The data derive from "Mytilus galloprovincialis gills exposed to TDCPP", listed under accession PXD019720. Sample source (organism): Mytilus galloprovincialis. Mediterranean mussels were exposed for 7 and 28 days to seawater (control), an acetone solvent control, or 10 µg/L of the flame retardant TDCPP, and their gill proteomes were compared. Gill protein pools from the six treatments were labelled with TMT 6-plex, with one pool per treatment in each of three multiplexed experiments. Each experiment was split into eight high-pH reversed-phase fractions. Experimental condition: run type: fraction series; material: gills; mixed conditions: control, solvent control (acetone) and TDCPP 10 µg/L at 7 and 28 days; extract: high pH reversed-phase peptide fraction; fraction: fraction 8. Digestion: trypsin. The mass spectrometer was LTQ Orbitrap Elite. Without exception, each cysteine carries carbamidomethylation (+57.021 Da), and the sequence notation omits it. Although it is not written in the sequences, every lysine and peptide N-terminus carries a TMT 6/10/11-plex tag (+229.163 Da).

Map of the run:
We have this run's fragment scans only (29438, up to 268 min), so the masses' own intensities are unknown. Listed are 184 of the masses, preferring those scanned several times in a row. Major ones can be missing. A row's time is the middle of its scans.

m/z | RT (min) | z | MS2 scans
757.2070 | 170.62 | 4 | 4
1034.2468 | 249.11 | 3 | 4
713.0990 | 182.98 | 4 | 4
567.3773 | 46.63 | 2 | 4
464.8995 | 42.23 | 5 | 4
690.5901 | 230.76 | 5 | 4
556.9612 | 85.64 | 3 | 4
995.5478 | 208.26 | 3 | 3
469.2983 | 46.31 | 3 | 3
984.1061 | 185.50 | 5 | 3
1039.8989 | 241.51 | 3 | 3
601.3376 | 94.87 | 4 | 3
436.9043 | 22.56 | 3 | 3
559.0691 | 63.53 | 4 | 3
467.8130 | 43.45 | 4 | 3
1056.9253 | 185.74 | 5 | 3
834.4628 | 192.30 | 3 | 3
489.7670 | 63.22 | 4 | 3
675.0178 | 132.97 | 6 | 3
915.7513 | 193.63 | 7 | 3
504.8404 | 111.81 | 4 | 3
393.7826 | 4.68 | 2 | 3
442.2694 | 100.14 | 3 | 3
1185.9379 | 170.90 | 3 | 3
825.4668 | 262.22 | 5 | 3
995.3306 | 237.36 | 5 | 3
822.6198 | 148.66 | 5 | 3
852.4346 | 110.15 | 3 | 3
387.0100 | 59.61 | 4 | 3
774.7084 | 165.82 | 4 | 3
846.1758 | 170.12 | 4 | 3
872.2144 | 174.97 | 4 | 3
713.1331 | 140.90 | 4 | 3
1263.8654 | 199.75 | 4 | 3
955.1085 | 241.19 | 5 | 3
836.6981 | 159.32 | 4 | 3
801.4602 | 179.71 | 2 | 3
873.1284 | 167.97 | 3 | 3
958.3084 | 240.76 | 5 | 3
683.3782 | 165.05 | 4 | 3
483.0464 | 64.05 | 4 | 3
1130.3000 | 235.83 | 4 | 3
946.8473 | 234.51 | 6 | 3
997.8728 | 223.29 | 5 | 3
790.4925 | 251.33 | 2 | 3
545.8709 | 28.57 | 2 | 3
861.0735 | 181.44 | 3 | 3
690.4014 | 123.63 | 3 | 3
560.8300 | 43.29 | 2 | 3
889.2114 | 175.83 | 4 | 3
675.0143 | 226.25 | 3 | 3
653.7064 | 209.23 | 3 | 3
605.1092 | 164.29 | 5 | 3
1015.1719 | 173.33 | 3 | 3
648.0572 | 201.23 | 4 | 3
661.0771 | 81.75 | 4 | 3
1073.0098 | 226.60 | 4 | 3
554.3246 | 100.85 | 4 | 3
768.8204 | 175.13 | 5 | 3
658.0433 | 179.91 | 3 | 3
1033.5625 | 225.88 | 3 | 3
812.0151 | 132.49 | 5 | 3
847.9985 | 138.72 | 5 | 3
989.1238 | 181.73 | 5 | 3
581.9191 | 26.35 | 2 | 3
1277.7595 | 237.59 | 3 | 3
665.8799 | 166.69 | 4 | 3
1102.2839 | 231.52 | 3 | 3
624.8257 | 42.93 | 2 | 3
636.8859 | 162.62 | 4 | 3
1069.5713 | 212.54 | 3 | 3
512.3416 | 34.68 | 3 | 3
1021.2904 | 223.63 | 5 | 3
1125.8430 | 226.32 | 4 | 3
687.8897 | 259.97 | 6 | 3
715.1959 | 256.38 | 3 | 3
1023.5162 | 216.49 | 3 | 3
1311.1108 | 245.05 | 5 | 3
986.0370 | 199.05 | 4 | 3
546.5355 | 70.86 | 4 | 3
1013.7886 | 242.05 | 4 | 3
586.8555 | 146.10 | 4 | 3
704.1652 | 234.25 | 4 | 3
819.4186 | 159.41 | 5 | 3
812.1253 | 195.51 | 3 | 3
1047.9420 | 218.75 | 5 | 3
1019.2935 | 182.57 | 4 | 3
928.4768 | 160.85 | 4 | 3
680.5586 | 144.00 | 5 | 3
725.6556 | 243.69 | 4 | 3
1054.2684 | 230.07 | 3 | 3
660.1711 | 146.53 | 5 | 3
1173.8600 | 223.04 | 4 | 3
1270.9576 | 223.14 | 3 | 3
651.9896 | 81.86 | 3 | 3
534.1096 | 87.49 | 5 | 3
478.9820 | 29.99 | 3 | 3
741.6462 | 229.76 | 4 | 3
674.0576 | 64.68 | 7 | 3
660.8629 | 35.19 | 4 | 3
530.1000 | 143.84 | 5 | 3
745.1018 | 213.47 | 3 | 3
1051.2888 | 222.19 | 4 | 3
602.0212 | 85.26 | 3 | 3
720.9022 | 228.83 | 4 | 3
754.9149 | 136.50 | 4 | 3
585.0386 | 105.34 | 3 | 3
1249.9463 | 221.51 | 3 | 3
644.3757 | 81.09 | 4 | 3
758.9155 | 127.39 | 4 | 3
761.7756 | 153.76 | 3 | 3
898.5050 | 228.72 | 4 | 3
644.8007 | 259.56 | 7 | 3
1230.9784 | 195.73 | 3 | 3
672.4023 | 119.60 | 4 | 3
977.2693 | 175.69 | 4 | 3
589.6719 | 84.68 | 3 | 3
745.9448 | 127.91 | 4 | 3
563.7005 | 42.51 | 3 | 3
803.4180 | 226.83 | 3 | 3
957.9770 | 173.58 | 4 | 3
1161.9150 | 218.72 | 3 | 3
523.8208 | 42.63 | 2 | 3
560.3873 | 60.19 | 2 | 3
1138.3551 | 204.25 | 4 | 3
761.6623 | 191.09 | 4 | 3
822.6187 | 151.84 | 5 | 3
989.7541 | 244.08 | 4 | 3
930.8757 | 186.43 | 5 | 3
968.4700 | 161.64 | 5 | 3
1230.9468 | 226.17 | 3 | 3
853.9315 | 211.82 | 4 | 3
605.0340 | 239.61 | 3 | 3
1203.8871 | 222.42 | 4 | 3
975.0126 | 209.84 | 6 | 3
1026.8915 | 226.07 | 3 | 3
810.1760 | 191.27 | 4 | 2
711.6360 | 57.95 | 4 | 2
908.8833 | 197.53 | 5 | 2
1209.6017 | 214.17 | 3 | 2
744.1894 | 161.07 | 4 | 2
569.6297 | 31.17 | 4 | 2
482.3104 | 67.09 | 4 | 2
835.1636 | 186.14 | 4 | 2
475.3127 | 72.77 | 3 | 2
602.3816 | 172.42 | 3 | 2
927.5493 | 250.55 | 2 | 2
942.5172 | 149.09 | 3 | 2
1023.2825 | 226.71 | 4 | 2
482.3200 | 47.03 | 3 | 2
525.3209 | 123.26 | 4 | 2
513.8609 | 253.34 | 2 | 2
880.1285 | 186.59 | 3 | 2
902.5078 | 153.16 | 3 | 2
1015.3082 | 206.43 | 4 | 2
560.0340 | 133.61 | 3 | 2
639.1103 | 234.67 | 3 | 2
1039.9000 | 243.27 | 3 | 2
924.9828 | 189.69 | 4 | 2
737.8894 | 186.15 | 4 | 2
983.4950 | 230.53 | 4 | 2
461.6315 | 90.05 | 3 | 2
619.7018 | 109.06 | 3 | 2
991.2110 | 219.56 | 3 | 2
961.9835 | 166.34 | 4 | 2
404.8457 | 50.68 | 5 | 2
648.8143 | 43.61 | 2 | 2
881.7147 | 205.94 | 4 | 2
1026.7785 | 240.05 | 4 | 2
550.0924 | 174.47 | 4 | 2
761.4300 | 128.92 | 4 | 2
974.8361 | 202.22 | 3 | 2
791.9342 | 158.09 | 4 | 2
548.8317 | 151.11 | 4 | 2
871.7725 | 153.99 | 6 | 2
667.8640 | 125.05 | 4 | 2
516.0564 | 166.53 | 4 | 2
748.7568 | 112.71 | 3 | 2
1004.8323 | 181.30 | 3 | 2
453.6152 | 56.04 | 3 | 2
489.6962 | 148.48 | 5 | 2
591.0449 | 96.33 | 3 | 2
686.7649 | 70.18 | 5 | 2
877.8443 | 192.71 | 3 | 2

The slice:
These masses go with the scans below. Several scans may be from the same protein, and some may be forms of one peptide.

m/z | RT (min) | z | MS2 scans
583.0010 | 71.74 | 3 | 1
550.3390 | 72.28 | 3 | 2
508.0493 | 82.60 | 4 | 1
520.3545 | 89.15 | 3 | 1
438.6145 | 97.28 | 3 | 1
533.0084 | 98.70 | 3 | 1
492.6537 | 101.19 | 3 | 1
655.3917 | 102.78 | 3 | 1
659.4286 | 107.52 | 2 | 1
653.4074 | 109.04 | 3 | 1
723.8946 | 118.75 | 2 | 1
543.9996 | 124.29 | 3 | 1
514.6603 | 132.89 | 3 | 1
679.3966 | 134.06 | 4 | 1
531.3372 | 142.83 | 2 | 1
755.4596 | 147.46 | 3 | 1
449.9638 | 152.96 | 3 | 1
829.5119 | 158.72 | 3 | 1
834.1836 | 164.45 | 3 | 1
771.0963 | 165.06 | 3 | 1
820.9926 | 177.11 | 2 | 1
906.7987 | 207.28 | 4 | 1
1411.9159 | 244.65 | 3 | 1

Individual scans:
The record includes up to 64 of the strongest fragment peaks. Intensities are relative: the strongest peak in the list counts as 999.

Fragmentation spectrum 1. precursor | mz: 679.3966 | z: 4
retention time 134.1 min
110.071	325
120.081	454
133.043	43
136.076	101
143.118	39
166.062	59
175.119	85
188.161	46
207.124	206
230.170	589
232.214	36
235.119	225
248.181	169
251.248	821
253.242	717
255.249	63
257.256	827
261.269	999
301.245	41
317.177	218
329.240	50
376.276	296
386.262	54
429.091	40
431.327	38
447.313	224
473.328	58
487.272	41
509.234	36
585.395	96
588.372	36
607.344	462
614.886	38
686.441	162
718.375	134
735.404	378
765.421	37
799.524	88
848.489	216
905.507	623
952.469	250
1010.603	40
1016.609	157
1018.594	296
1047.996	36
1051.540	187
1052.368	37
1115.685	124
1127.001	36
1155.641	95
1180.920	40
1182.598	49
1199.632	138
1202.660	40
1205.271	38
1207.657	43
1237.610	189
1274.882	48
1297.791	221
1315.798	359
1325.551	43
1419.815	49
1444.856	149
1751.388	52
Peptide: VKDTNVISFPHLGIQCAK - very high
From: RHD domain-containing protein (MGAL_10B092256A, A0A8B6BWC1)
Peak identities: imm H 110.07, imm F 120.08, imm C(cam) 133.04, tag ion 230.17, a1 301.25, b1 329.24, y1 376.28, y2 447.31, y3 607.34, b7++ 614.89, y4-NH3 718.38, y4 735.40, y5 848.49, y6 905.51, b5 1016.61, y7 1018.59, b6 1115.69, y8 1155.64, b8-H2O 1297.79, b8 1315.80, b9-H2O 1444.86

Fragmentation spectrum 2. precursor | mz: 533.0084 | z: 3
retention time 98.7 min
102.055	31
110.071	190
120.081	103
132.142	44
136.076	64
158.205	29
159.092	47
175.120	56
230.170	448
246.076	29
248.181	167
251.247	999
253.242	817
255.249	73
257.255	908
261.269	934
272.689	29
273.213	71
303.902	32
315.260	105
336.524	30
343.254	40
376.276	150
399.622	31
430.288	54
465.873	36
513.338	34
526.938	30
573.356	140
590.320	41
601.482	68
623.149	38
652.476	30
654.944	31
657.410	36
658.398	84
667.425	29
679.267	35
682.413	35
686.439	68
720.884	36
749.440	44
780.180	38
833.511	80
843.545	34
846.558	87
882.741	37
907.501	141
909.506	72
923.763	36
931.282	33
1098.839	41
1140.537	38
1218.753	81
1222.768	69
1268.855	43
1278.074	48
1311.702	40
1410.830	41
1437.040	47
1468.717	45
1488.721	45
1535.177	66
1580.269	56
Peptide: no confident match

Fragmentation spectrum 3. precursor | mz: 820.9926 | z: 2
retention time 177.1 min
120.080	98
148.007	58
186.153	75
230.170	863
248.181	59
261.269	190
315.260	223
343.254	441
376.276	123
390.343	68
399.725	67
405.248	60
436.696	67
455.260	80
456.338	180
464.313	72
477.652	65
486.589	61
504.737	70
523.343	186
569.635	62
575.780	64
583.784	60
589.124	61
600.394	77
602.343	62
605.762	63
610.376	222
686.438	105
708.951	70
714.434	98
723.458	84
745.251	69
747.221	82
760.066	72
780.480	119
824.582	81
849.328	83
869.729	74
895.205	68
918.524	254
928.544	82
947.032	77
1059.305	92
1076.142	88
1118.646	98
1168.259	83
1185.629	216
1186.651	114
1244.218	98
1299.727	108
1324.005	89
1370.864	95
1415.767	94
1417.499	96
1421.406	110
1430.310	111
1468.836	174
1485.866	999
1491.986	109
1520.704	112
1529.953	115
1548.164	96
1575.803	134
Peptide: IIERFTEFK - low
From: threonine--tRNA ligase (MGAL_10B042601, A0A8B6C556), if the peptide is right
Peak identities: imm F 120.08, tag ion 230.17, a1 315.26, b1 343.25, y1 376.28, b2 456.34, y2 523.34, b7 1118.65

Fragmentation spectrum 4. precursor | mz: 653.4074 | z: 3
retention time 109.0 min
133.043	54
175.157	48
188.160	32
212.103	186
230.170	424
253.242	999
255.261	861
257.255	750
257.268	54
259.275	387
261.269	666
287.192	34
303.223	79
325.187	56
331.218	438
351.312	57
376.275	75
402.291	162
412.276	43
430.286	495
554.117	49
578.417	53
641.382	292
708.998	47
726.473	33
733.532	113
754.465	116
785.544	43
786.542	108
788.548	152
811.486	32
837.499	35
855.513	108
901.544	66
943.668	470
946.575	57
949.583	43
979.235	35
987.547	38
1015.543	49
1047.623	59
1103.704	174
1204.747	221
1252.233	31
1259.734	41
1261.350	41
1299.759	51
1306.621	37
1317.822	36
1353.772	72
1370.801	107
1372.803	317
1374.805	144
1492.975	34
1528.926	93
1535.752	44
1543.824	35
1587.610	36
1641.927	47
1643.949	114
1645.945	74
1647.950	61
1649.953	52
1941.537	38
Peptide: TVPNLTCPIKK - very high
From: MD-2-related lipid-recognition domain-containing protein (MGAL_10B057999, A0A8B6HSA5)
Peak identities: imm C(cam) 133.04, tag ion 230.17, a1 303.22, int PNL 325.19, b1 331.22, y1 376.28, a2 402.29, b2-H2O 412.28, b2 430.29, b4 641.38, a5 726.47, y2 733.53, b5 754.47, b6-H2O 837.50, b6 855.51, y4 943.67, a7 987.55, b7 1015.54, y5 1103.70, y6 1204.75, y7 1317.82, y9 1528.93

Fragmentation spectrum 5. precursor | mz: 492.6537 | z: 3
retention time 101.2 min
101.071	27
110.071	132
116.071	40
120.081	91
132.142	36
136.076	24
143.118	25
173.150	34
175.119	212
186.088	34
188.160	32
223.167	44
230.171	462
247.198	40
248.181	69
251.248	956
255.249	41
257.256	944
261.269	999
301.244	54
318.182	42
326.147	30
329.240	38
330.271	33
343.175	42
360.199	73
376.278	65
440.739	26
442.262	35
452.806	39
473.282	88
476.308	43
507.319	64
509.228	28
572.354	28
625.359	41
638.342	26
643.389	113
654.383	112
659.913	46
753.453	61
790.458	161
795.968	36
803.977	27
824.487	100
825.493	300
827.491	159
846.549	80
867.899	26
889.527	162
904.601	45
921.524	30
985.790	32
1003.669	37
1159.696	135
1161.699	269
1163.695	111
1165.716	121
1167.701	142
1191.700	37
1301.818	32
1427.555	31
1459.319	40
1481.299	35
Peptide: KVFAVIGQR - high
From: Heparan sulfate proteoglycan 2 (Perlecan) (MGAL_10B066868, A0A8B6E7A6)
Peak identities: imm Q 101.07, imm F 120.08, y1 175.12, tag ion 230.17, y3-NH3 343.18, y3 360.20, b4++ 452.81, y4 473.28, y5 572.35, y6 643.39, y7 790.46, y8 889.53, b4 904.60, b5 1003.67

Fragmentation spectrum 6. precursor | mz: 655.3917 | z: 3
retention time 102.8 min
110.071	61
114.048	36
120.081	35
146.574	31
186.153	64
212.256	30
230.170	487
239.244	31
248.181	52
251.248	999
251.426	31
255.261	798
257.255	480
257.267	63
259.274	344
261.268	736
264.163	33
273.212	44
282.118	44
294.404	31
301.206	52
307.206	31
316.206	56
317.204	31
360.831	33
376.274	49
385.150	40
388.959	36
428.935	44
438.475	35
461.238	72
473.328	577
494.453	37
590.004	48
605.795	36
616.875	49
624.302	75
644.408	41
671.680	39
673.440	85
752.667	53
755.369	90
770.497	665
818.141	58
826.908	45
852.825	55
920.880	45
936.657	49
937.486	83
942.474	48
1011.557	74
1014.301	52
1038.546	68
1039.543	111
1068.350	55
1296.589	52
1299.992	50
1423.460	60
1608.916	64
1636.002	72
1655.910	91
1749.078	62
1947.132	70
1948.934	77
Peptide: ACYNKVPSLPK - very high
From: Glutathione S-transferase sigma 2 (J7IEQ6)
Peak identities: tag ion 230.17, a1 273.21, b1 301.21, y1 376.27, b2 461.24, y2 473.33, b3 624.30, y4 673.44, y5 770.50

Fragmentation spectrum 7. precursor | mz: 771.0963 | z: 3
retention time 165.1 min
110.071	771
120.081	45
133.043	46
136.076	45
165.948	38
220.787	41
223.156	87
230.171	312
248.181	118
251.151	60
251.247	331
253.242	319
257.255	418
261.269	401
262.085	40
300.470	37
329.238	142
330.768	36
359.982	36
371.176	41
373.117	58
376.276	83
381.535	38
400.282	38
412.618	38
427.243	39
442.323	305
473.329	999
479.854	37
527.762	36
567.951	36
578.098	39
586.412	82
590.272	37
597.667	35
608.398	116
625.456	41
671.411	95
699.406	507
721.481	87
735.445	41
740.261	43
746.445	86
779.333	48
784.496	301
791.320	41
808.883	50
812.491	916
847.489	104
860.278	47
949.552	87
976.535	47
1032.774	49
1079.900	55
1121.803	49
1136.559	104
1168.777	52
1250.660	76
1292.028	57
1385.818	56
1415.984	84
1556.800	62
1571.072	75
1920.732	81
Peptide: VLPCLHLLCETCIPK - very high
From: Tripartite motif-containing protein 2/3 (MGAL_10B011758, A0A8B6E6E7)
Peak identities: imm H 110.07, imm C(cam) 133.04, int LH-CO 223.16, tag ion 230.17, int LH 251.15, int TC 262.09, b1 329.24, int LPC 371.18, y1 376.28, b2 442.32, y2 473.33, y3 586.41, a4 671.41, b4 699.41, y4 746.45, a5 784.50, b5 812.49, y5 847.49, b6 949.55, y6 976.54, y7 1136.56

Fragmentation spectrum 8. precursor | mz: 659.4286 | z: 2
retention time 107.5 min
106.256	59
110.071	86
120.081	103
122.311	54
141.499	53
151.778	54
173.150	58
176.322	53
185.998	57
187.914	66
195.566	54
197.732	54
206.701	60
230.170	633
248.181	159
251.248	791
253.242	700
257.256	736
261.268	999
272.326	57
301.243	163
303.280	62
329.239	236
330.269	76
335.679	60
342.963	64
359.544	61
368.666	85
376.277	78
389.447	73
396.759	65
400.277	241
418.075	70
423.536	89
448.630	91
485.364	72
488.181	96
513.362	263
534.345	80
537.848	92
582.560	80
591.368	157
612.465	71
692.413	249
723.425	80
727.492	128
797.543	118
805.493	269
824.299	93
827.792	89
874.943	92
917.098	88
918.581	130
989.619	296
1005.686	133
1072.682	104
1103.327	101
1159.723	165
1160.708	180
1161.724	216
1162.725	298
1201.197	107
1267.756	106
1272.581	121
Peptide: VAIITGGTK - very high
From: Uncharacterized protein (AM593_10337, A0A409V8Q6)
Peak identities: tag ion 230.17, a1 301.24, b1 329.24, y1 376.28, b2 400.28, a3 485.36, b3 513.36, y3 534.35, y4 591.37, y5 692.41, b5 727.49, y6 805.49, y7 918.58, y8 989.62

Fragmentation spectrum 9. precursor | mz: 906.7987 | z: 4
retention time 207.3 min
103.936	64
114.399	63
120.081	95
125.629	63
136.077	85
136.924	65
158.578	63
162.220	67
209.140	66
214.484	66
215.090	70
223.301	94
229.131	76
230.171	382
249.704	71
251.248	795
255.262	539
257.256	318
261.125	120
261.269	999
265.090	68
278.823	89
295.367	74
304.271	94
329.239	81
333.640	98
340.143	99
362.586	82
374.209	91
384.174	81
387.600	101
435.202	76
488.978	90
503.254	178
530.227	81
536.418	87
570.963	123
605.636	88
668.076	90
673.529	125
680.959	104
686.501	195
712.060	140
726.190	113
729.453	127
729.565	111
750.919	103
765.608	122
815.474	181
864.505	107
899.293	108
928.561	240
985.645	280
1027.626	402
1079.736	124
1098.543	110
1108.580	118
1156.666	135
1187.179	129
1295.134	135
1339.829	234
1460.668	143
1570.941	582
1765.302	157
Peptide: VKPTTPLGSLPYLEVGKEVLGQSLAIAR - high
From: Glutathione S-transferase sigma 2 (J7IEQ6)
Peak identities: imm Y 136.08, y2-NH3 229.13, tag ion 230.17, b1 329.24, int LPY 374.21, int PYLE 503.25, b2 686.50, y8 815.47, y9 928.56, b5 985.65, y10 1027.63, y11 1156.67, b9 1339.83, y13 1570.94

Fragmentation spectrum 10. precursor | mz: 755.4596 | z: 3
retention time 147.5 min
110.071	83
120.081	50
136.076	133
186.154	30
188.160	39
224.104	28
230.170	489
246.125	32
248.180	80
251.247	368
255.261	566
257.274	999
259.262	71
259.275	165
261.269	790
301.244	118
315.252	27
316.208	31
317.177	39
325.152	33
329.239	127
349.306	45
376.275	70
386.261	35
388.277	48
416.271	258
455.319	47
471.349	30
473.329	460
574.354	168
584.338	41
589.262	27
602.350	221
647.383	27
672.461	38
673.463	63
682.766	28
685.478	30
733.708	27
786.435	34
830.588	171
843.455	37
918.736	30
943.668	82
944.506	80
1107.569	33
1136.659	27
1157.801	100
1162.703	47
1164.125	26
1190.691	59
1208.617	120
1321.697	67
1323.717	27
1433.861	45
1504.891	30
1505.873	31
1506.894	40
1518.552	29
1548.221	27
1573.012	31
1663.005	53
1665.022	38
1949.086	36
Peptide: VSWPSGTYTLIKPK - very high
From: Apextrin C-terminal domain-containing protein (MGAL_10B000708, A0A8B6CCA8)
Peak identities: imm Y 136.08, tag ion 230.17, a1 301.24, b1 329.24, y1 376.28, a2 388.28, b2 416.27, y2-H2O 455.32, y2 473.33, a3 574.35, b3-H2O 584.34, b3 602.35, int TLIK 685.48, b5 786.44, y3 830.59, b6 843.46, y4 943.67, b7 944.51, b8 1107.57, y6 1157.80, b9 1208.62, b10 1321.70, y11 1663.01

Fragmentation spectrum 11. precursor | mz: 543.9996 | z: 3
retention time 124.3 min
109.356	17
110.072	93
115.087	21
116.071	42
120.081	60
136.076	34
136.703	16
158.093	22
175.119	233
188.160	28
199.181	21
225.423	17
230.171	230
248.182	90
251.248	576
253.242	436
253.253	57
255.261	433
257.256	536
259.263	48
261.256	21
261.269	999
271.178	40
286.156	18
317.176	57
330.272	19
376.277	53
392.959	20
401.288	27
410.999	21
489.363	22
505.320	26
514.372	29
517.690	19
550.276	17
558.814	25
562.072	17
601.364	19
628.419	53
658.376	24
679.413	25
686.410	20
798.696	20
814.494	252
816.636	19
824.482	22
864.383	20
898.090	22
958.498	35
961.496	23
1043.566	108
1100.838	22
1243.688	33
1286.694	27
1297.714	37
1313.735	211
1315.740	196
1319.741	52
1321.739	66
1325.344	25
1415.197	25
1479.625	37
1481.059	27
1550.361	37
Peptide: KNDWNLLIR - high
From: Ig-like domain-containing protein (MGAL_10B037132, A0A8B6DZ33)
Peak identities: y1-NH3 158.09, y1 175.12, tag ion 230.17, y2-NH3 271.18, y3 401.29, y4 514.37, b5++ 558.81, y5 628.42, y6 814.49, y8 1043.57

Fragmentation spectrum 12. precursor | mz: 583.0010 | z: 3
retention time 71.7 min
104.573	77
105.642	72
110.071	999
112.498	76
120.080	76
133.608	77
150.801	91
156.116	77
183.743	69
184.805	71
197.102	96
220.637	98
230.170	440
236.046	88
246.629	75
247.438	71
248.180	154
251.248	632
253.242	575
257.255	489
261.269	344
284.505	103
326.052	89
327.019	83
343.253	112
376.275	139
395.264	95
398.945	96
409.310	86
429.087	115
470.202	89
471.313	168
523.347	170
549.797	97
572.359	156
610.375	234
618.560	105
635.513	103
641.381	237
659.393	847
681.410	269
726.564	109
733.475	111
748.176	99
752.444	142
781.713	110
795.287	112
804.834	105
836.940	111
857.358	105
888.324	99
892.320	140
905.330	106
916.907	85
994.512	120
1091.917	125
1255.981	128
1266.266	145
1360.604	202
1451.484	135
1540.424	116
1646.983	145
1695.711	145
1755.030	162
Peptide: IQTSHAQAASFK - very high
From: Extended synaptotagmin-2 (MGAL_10B067209, A0A8B6FLN2)
Peak identities: imm H 110.07, imm F 120.08, tag ion 230.17, b1 343.25, y1 376.28, b2 471.31, y2 523.35, b3 572.36, y3 610.38, b4-H2O 641.38, b4 659.39, y4 681.41, y5 752.44

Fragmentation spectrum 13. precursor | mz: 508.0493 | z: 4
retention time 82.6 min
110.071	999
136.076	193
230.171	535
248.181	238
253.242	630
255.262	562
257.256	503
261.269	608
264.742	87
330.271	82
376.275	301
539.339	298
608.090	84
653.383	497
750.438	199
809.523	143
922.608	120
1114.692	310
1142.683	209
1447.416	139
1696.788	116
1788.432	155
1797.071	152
Peptide: RPVGIGIYGHPNYK - very high
From: CUB domain-containing protein (MGAL_10B033777, A0A8B6F5J7)
Peak identities: imm H 110.07, imm Y 136.08, tag ion 230.17, y1 376.28, y2 539.34, y3 653.38, y4 750.44, b6 809.52, b7 922.61, a9 1114.69, b9 1142.68

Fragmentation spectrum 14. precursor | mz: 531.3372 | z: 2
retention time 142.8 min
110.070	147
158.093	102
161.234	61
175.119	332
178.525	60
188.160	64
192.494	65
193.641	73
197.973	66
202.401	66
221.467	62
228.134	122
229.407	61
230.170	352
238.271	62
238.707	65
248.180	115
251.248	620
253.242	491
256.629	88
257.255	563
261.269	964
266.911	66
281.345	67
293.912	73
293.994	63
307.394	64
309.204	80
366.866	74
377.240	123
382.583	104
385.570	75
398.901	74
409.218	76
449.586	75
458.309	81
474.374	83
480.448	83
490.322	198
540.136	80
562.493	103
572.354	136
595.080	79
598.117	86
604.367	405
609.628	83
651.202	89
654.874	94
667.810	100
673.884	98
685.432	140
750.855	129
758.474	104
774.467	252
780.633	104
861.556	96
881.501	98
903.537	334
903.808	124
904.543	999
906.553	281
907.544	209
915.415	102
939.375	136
Peptide: FINLGLR - low
From: tRNA (Cytosine34-C5)-methyltransferase (MGAL_10B085052, A0A8B6GT63), if the peptide is right
Peak identities: y1-NH3 158.09, y1 175.12, tag ion 230.17, b1 377.24, y4 458.31, b2 490.32, y5 572.35, b3 604.37, y6 685.43, b5 774.47

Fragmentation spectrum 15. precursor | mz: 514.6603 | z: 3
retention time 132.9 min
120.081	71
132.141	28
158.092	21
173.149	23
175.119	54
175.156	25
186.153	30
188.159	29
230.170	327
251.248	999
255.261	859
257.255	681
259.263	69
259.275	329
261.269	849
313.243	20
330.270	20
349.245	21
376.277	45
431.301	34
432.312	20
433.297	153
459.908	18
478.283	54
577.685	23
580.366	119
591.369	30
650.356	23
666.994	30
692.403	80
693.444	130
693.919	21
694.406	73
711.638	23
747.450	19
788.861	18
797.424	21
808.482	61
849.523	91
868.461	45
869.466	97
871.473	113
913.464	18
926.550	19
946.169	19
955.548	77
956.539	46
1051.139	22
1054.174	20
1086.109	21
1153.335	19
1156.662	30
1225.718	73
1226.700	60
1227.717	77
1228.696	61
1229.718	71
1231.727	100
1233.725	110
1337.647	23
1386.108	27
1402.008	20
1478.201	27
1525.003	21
Peptide: KFDLFGK - high
From: Glutathione S-transferase sigma 2 (J7IEQ6)
Peak identities: imm F 120.08, tag ion 230.17, y1 376.28, y2 433.30, y6++ 478.28, y3 580.37, y4 693.44, y5 808.48, b3 849.52, y6 955.55

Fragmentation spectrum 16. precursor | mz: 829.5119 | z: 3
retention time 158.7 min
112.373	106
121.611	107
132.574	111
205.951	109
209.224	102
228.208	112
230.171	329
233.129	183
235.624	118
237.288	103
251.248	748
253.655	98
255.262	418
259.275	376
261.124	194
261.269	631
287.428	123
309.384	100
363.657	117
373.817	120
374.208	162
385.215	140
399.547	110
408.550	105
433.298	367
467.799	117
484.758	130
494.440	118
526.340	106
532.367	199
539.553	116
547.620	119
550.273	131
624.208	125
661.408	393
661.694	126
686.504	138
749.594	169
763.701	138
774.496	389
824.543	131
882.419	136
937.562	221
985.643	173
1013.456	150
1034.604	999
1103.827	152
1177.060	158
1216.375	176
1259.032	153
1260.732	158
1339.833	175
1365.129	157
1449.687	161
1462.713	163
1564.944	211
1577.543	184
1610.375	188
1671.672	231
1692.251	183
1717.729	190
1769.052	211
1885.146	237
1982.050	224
Compared with scan 9, this peptide measures about 1137.65 Da lighter. The peaks in common include scan 9's b2, b5 and b9. Moved by the same mass: that scan's y13 to 433.30 (y2 here).
Peptide: VKPTTPLGSLPYLEVGK - very high
From: Glutathione S-transferase sigma 2 (J7IEQ6)
Peak identities: tag ion 230.17, int LPY 374.21, y2 433.30, y3 532.37, y4 661.41, b2 686.50, y5 774.50, y6 937.56, b5 985.64, y7 1034.60, b9 1339.83

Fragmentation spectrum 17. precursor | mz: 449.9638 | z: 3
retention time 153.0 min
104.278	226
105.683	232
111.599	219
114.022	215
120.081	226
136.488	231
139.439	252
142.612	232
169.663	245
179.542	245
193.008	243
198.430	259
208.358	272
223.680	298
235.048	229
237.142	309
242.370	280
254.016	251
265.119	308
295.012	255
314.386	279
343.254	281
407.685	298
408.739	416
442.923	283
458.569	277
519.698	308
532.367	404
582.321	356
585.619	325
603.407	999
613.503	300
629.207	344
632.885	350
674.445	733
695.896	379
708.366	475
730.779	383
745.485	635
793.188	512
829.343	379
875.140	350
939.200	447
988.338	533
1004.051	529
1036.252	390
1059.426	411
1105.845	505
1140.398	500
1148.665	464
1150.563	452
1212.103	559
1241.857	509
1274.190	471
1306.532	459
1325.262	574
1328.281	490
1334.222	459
Peptide: LLFAAAGVK - high
From: Glutathione S-transferase sigma 2 (J7IEQ6)
Peak identities: imm F 120.08, b1 343.25, y3 532.37, b3 603.41, b4 674.45, b5 745.49

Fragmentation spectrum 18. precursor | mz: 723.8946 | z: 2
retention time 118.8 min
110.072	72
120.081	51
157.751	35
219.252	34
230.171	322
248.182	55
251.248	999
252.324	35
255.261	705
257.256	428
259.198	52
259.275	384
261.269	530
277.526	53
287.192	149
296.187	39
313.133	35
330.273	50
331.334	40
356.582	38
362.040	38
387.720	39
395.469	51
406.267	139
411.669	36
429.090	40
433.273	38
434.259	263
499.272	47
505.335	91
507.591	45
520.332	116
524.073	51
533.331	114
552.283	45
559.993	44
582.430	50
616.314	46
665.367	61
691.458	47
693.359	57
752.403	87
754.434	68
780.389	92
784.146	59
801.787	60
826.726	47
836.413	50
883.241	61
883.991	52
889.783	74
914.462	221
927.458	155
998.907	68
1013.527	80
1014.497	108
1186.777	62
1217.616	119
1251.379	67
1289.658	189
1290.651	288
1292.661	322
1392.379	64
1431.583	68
Peptide: GFVCSFSGK - moderate
Peak identities: imm F 120.08, tag ion 230.17, a1 259.20, b1 287.19, a2 406.27, b2 434.26, a3 505.34, y3 520.33, b3 533.33, a4 665.37, b4 693.36, y5 754.43, b5 780.39, y6 914.46, b6 927.46, y7 1013.53, b7 1014.50

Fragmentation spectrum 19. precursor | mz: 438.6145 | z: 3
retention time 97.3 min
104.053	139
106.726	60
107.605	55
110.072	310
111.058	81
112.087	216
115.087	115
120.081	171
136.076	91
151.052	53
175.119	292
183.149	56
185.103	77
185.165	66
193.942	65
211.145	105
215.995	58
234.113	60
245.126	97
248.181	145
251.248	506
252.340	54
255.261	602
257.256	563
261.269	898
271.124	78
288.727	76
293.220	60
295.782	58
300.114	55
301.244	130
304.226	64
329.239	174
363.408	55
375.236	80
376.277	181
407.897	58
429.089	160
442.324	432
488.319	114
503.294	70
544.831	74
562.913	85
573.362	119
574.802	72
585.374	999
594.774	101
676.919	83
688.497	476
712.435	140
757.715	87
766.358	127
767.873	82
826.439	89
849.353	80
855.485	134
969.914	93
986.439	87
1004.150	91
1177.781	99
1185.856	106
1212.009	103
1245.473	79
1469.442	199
Peptide: VIMRPLISR - very high
From: Extended synaptotagmin-2 (MGAL_10B067209, A0A8B6FLN2)
Peak identities: imm M 104.05, imm R-NH3 112.09, y1 175.12, y2-NH3 245.13, a1 301.24, b1 329.24, y3 375.24, b2 442.32, y4 488.32, b3 573.36, y5 585.37, b4-NH3 712.44, y7-NH3 855.49

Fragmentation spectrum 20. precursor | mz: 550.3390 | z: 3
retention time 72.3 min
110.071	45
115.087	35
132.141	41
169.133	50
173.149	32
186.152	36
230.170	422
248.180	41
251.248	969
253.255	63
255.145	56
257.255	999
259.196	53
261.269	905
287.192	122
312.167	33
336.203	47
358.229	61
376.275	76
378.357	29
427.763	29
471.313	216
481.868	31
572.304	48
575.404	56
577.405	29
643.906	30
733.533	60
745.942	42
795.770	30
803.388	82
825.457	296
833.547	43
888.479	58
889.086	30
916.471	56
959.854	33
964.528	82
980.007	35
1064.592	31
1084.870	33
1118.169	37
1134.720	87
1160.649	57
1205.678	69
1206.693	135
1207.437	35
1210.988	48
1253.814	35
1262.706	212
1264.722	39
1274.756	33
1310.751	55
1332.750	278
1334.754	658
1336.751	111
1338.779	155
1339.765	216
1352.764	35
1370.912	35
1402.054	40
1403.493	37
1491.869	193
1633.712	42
Peptide: GPMGSSGIKK - high
From: Coiled-coil domain-containing protein 72 homolog (MGAL_10B056366, A0A8B6HC17)
Peak identities: tag ion 230.17, a1 259.20, b1 287.19, y1 376.28, b4 572.30, y2 733.53, b7 803.39, a8 888.48, b8 916.47, y7 1134.72

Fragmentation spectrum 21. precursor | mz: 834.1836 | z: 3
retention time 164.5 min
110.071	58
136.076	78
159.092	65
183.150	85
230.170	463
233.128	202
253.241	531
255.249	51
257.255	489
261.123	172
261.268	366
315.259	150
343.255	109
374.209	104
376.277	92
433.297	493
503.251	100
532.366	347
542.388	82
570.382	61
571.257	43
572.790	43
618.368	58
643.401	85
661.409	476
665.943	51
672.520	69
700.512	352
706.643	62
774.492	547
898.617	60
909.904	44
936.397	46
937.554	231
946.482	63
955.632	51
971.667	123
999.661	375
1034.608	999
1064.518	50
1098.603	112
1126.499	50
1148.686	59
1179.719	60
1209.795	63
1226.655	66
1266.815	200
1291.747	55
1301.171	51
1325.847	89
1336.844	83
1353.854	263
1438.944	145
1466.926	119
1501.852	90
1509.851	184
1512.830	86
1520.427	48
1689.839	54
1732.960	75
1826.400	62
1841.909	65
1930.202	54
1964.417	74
Peptide: IKPTTPLGSLPYLEVGK - very high
From: a variant or close relative of Glutathione S-transferase sigma 2 (J7IEQ6)
Peak identities: imm Y 136.08, tag ion 230.17, int PY-CO 233.13, int PY 261.12, a1 315.26, b1 343.26, int LPY 374.21, y1 376.28, y2 433.30, int PYLE 503.25, y3 532.37, y4-H2O 643.40, y4 661.41, a2 672.52, b2 700.51, y5 774.49, b4 898.62, y6 937.55, a5 971.67, b5 999.66, y7 1034.61, b7 1209.80, b8 1266.82, y10 1291.75, b9 1353.85, a10 1438.94, b10 1466.93

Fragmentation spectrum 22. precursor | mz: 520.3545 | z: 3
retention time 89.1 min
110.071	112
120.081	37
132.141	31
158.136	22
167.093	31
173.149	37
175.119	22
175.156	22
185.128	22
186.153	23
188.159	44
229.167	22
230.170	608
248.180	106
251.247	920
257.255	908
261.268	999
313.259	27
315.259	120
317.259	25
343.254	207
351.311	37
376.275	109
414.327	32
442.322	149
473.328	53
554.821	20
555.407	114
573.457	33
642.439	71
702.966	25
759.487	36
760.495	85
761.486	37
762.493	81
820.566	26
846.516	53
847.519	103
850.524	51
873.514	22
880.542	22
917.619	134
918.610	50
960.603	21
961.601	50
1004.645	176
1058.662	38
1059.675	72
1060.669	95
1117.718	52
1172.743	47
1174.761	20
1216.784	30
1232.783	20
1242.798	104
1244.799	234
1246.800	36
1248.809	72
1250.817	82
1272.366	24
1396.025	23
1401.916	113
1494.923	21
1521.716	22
Peptide: IVISPSKK - high
From: Heparan sulfate proteoglycan 2 (Perlecan) (MGAL_10B066868, A0A8B6E7A6)
Peak identities: tag ion 230.17, a1 315.26, b1 343.25, y1 376.28, a2 414.33, b2 442.32, b3 555.41, b4 642.44, y3 820.57, y4 917.62, y5 1004.65

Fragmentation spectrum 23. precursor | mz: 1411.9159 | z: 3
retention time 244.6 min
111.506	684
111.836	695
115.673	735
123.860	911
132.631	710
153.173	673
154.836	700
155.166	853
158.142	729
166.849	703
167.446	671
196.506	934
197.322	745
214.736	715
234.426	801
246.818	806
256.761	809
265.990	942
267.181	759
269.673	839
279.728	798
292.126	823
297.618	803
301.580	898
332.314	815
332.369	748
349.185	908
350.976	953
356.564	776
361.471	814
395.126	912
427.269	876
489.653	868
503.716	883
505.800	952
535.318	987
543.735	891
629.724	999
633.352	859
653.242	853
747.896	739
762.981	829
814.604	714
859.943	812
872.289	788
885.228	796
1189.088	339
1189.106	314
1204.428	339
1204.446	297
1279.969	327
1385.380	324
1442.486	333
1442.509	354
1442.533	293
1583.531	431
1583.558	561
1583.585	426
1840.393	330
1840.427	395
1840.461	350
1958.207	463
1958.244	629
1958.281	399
Peptide: unidentified

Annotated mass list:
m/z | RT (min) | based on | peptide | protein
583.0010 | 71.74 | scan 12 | IQTSHAQAASFK | Extended synaptotagmin-2 (A0A8B6FLN2)
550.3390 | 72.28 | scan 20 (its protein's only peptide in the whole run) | GPMGSSGIKK | Coiled-coil domain-containing protein 72 homolog (A0A8B6HC17) (rests on one peptide)
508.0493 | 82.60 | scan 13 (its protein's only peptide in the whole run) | RPVGIGIYGHPNYK | CUB domain-containing protein (A0A8B6F5J7) (rests on one peptide)
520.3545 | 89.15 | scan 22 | IVISPSKK | Heparan sulfate proteoglycan 2 (Perlecan) (A0A8B6E7A6)
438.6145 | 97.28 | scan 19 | VIMRPLISR | Extended synaptotagmin-2 (A0A8B6FLN2)
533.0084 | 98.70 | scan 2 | no label | -
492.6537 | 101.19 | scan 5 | KVFAVIGQR | Heparan sulfate proteoglycan 2 (Perlecan) (A0A8B6E7A6)
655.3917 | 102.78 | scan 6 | ACYNKVPSLPK | Glutathione S-transferase sigma 2 (J7IEQ6)
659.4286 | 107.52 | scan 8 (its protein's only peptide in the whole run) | VAIITGGTK | Uncharacterized protein (A0A409V8Q6) (rests on one peptide)
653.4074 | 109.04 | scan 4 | TVPNLTCPIKK | MD-2-related lipid-recognition domain-containing protein (A0A8B6HSA5)
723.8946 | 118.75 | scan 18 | GFVCSFSGK (uncertain) | -
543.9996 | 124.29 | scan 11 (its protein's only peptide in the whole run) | KNDWNLLIR | Ig-like domain-containing protein (A0A8B6DZ33) (rests on one peptide)
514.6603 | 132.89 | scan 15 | KFDLFGK | Glutathione S-transferase sigma 2 (J7IEQ6)
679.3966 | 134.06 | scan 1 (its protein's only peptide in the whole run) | VKDTNVISFPHLGIQCAK | RHD domain-containing protein (A0A8B6BWC1) (rests on one peptide)
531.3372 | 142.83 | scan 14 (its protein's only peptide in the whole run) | FINLGLR (uncertain) | tRNA (Cytosine34-C5)-methyltransferase (A0A8B6GT63), if the peptide is right (rests on one peptide)
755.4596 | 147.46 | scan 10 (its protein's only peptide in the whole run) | VSWPSGTYTLIKPK | Apextrin C-terminal domain-containing protein (A0A8B6CCA8) (rests on one peptide)
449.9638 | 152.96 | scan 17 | LLFAAAGVK | Glutathione S-transferase sigma 2 (J7IEQ6)
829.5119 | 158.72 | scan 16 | VKPTTPLGSLPYLEVGK | Glutathione S-transferase sigma 2 (J7IEQ6)
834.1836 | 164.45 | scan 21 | IKPTTPLGSLPYLEVGK | a variant or close relative of Glutathione S-transferase sigma 2 (J7IEQ6)
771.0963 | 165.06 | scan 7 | VLPCLHLLCETCIPK | Tripartite motif-containing protein 2/3 (A0A8B6E6E7)
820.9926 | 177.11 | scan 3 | IIERFTEFK (only a guess) | threonine--tRNA ligase (A0A8B6C556), if the peptide is right
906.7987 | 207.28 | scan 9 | VKPTTPLGSLPYLEVGKEVLGQSLAIAR | Glutathione S-transferase sigma 2 (J7IEQ6)
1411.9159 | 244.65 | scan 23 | no label | -

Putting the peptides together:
- Scans 5 and 22: 2 peptides of Heparan sulfate proteoglycan 2 (Perlecan) (MGAL_10B066868, A0A8B6E7A6). These scans cover residues 434-449 of its 1704 residues.
- Scans 6, 9, 15, 16, 17 and 21: 6 peptides of Glutathione S-transferase sigma 2 (J7IEQ6) or of its close relatives.
- Scans 12 and 19: 2 peptides of Extended synaptotagmin-2 (MGAL_10B067209, A0A8B6FLN2). These scans cover residues 26-37 and 101-109 of its 706 residues.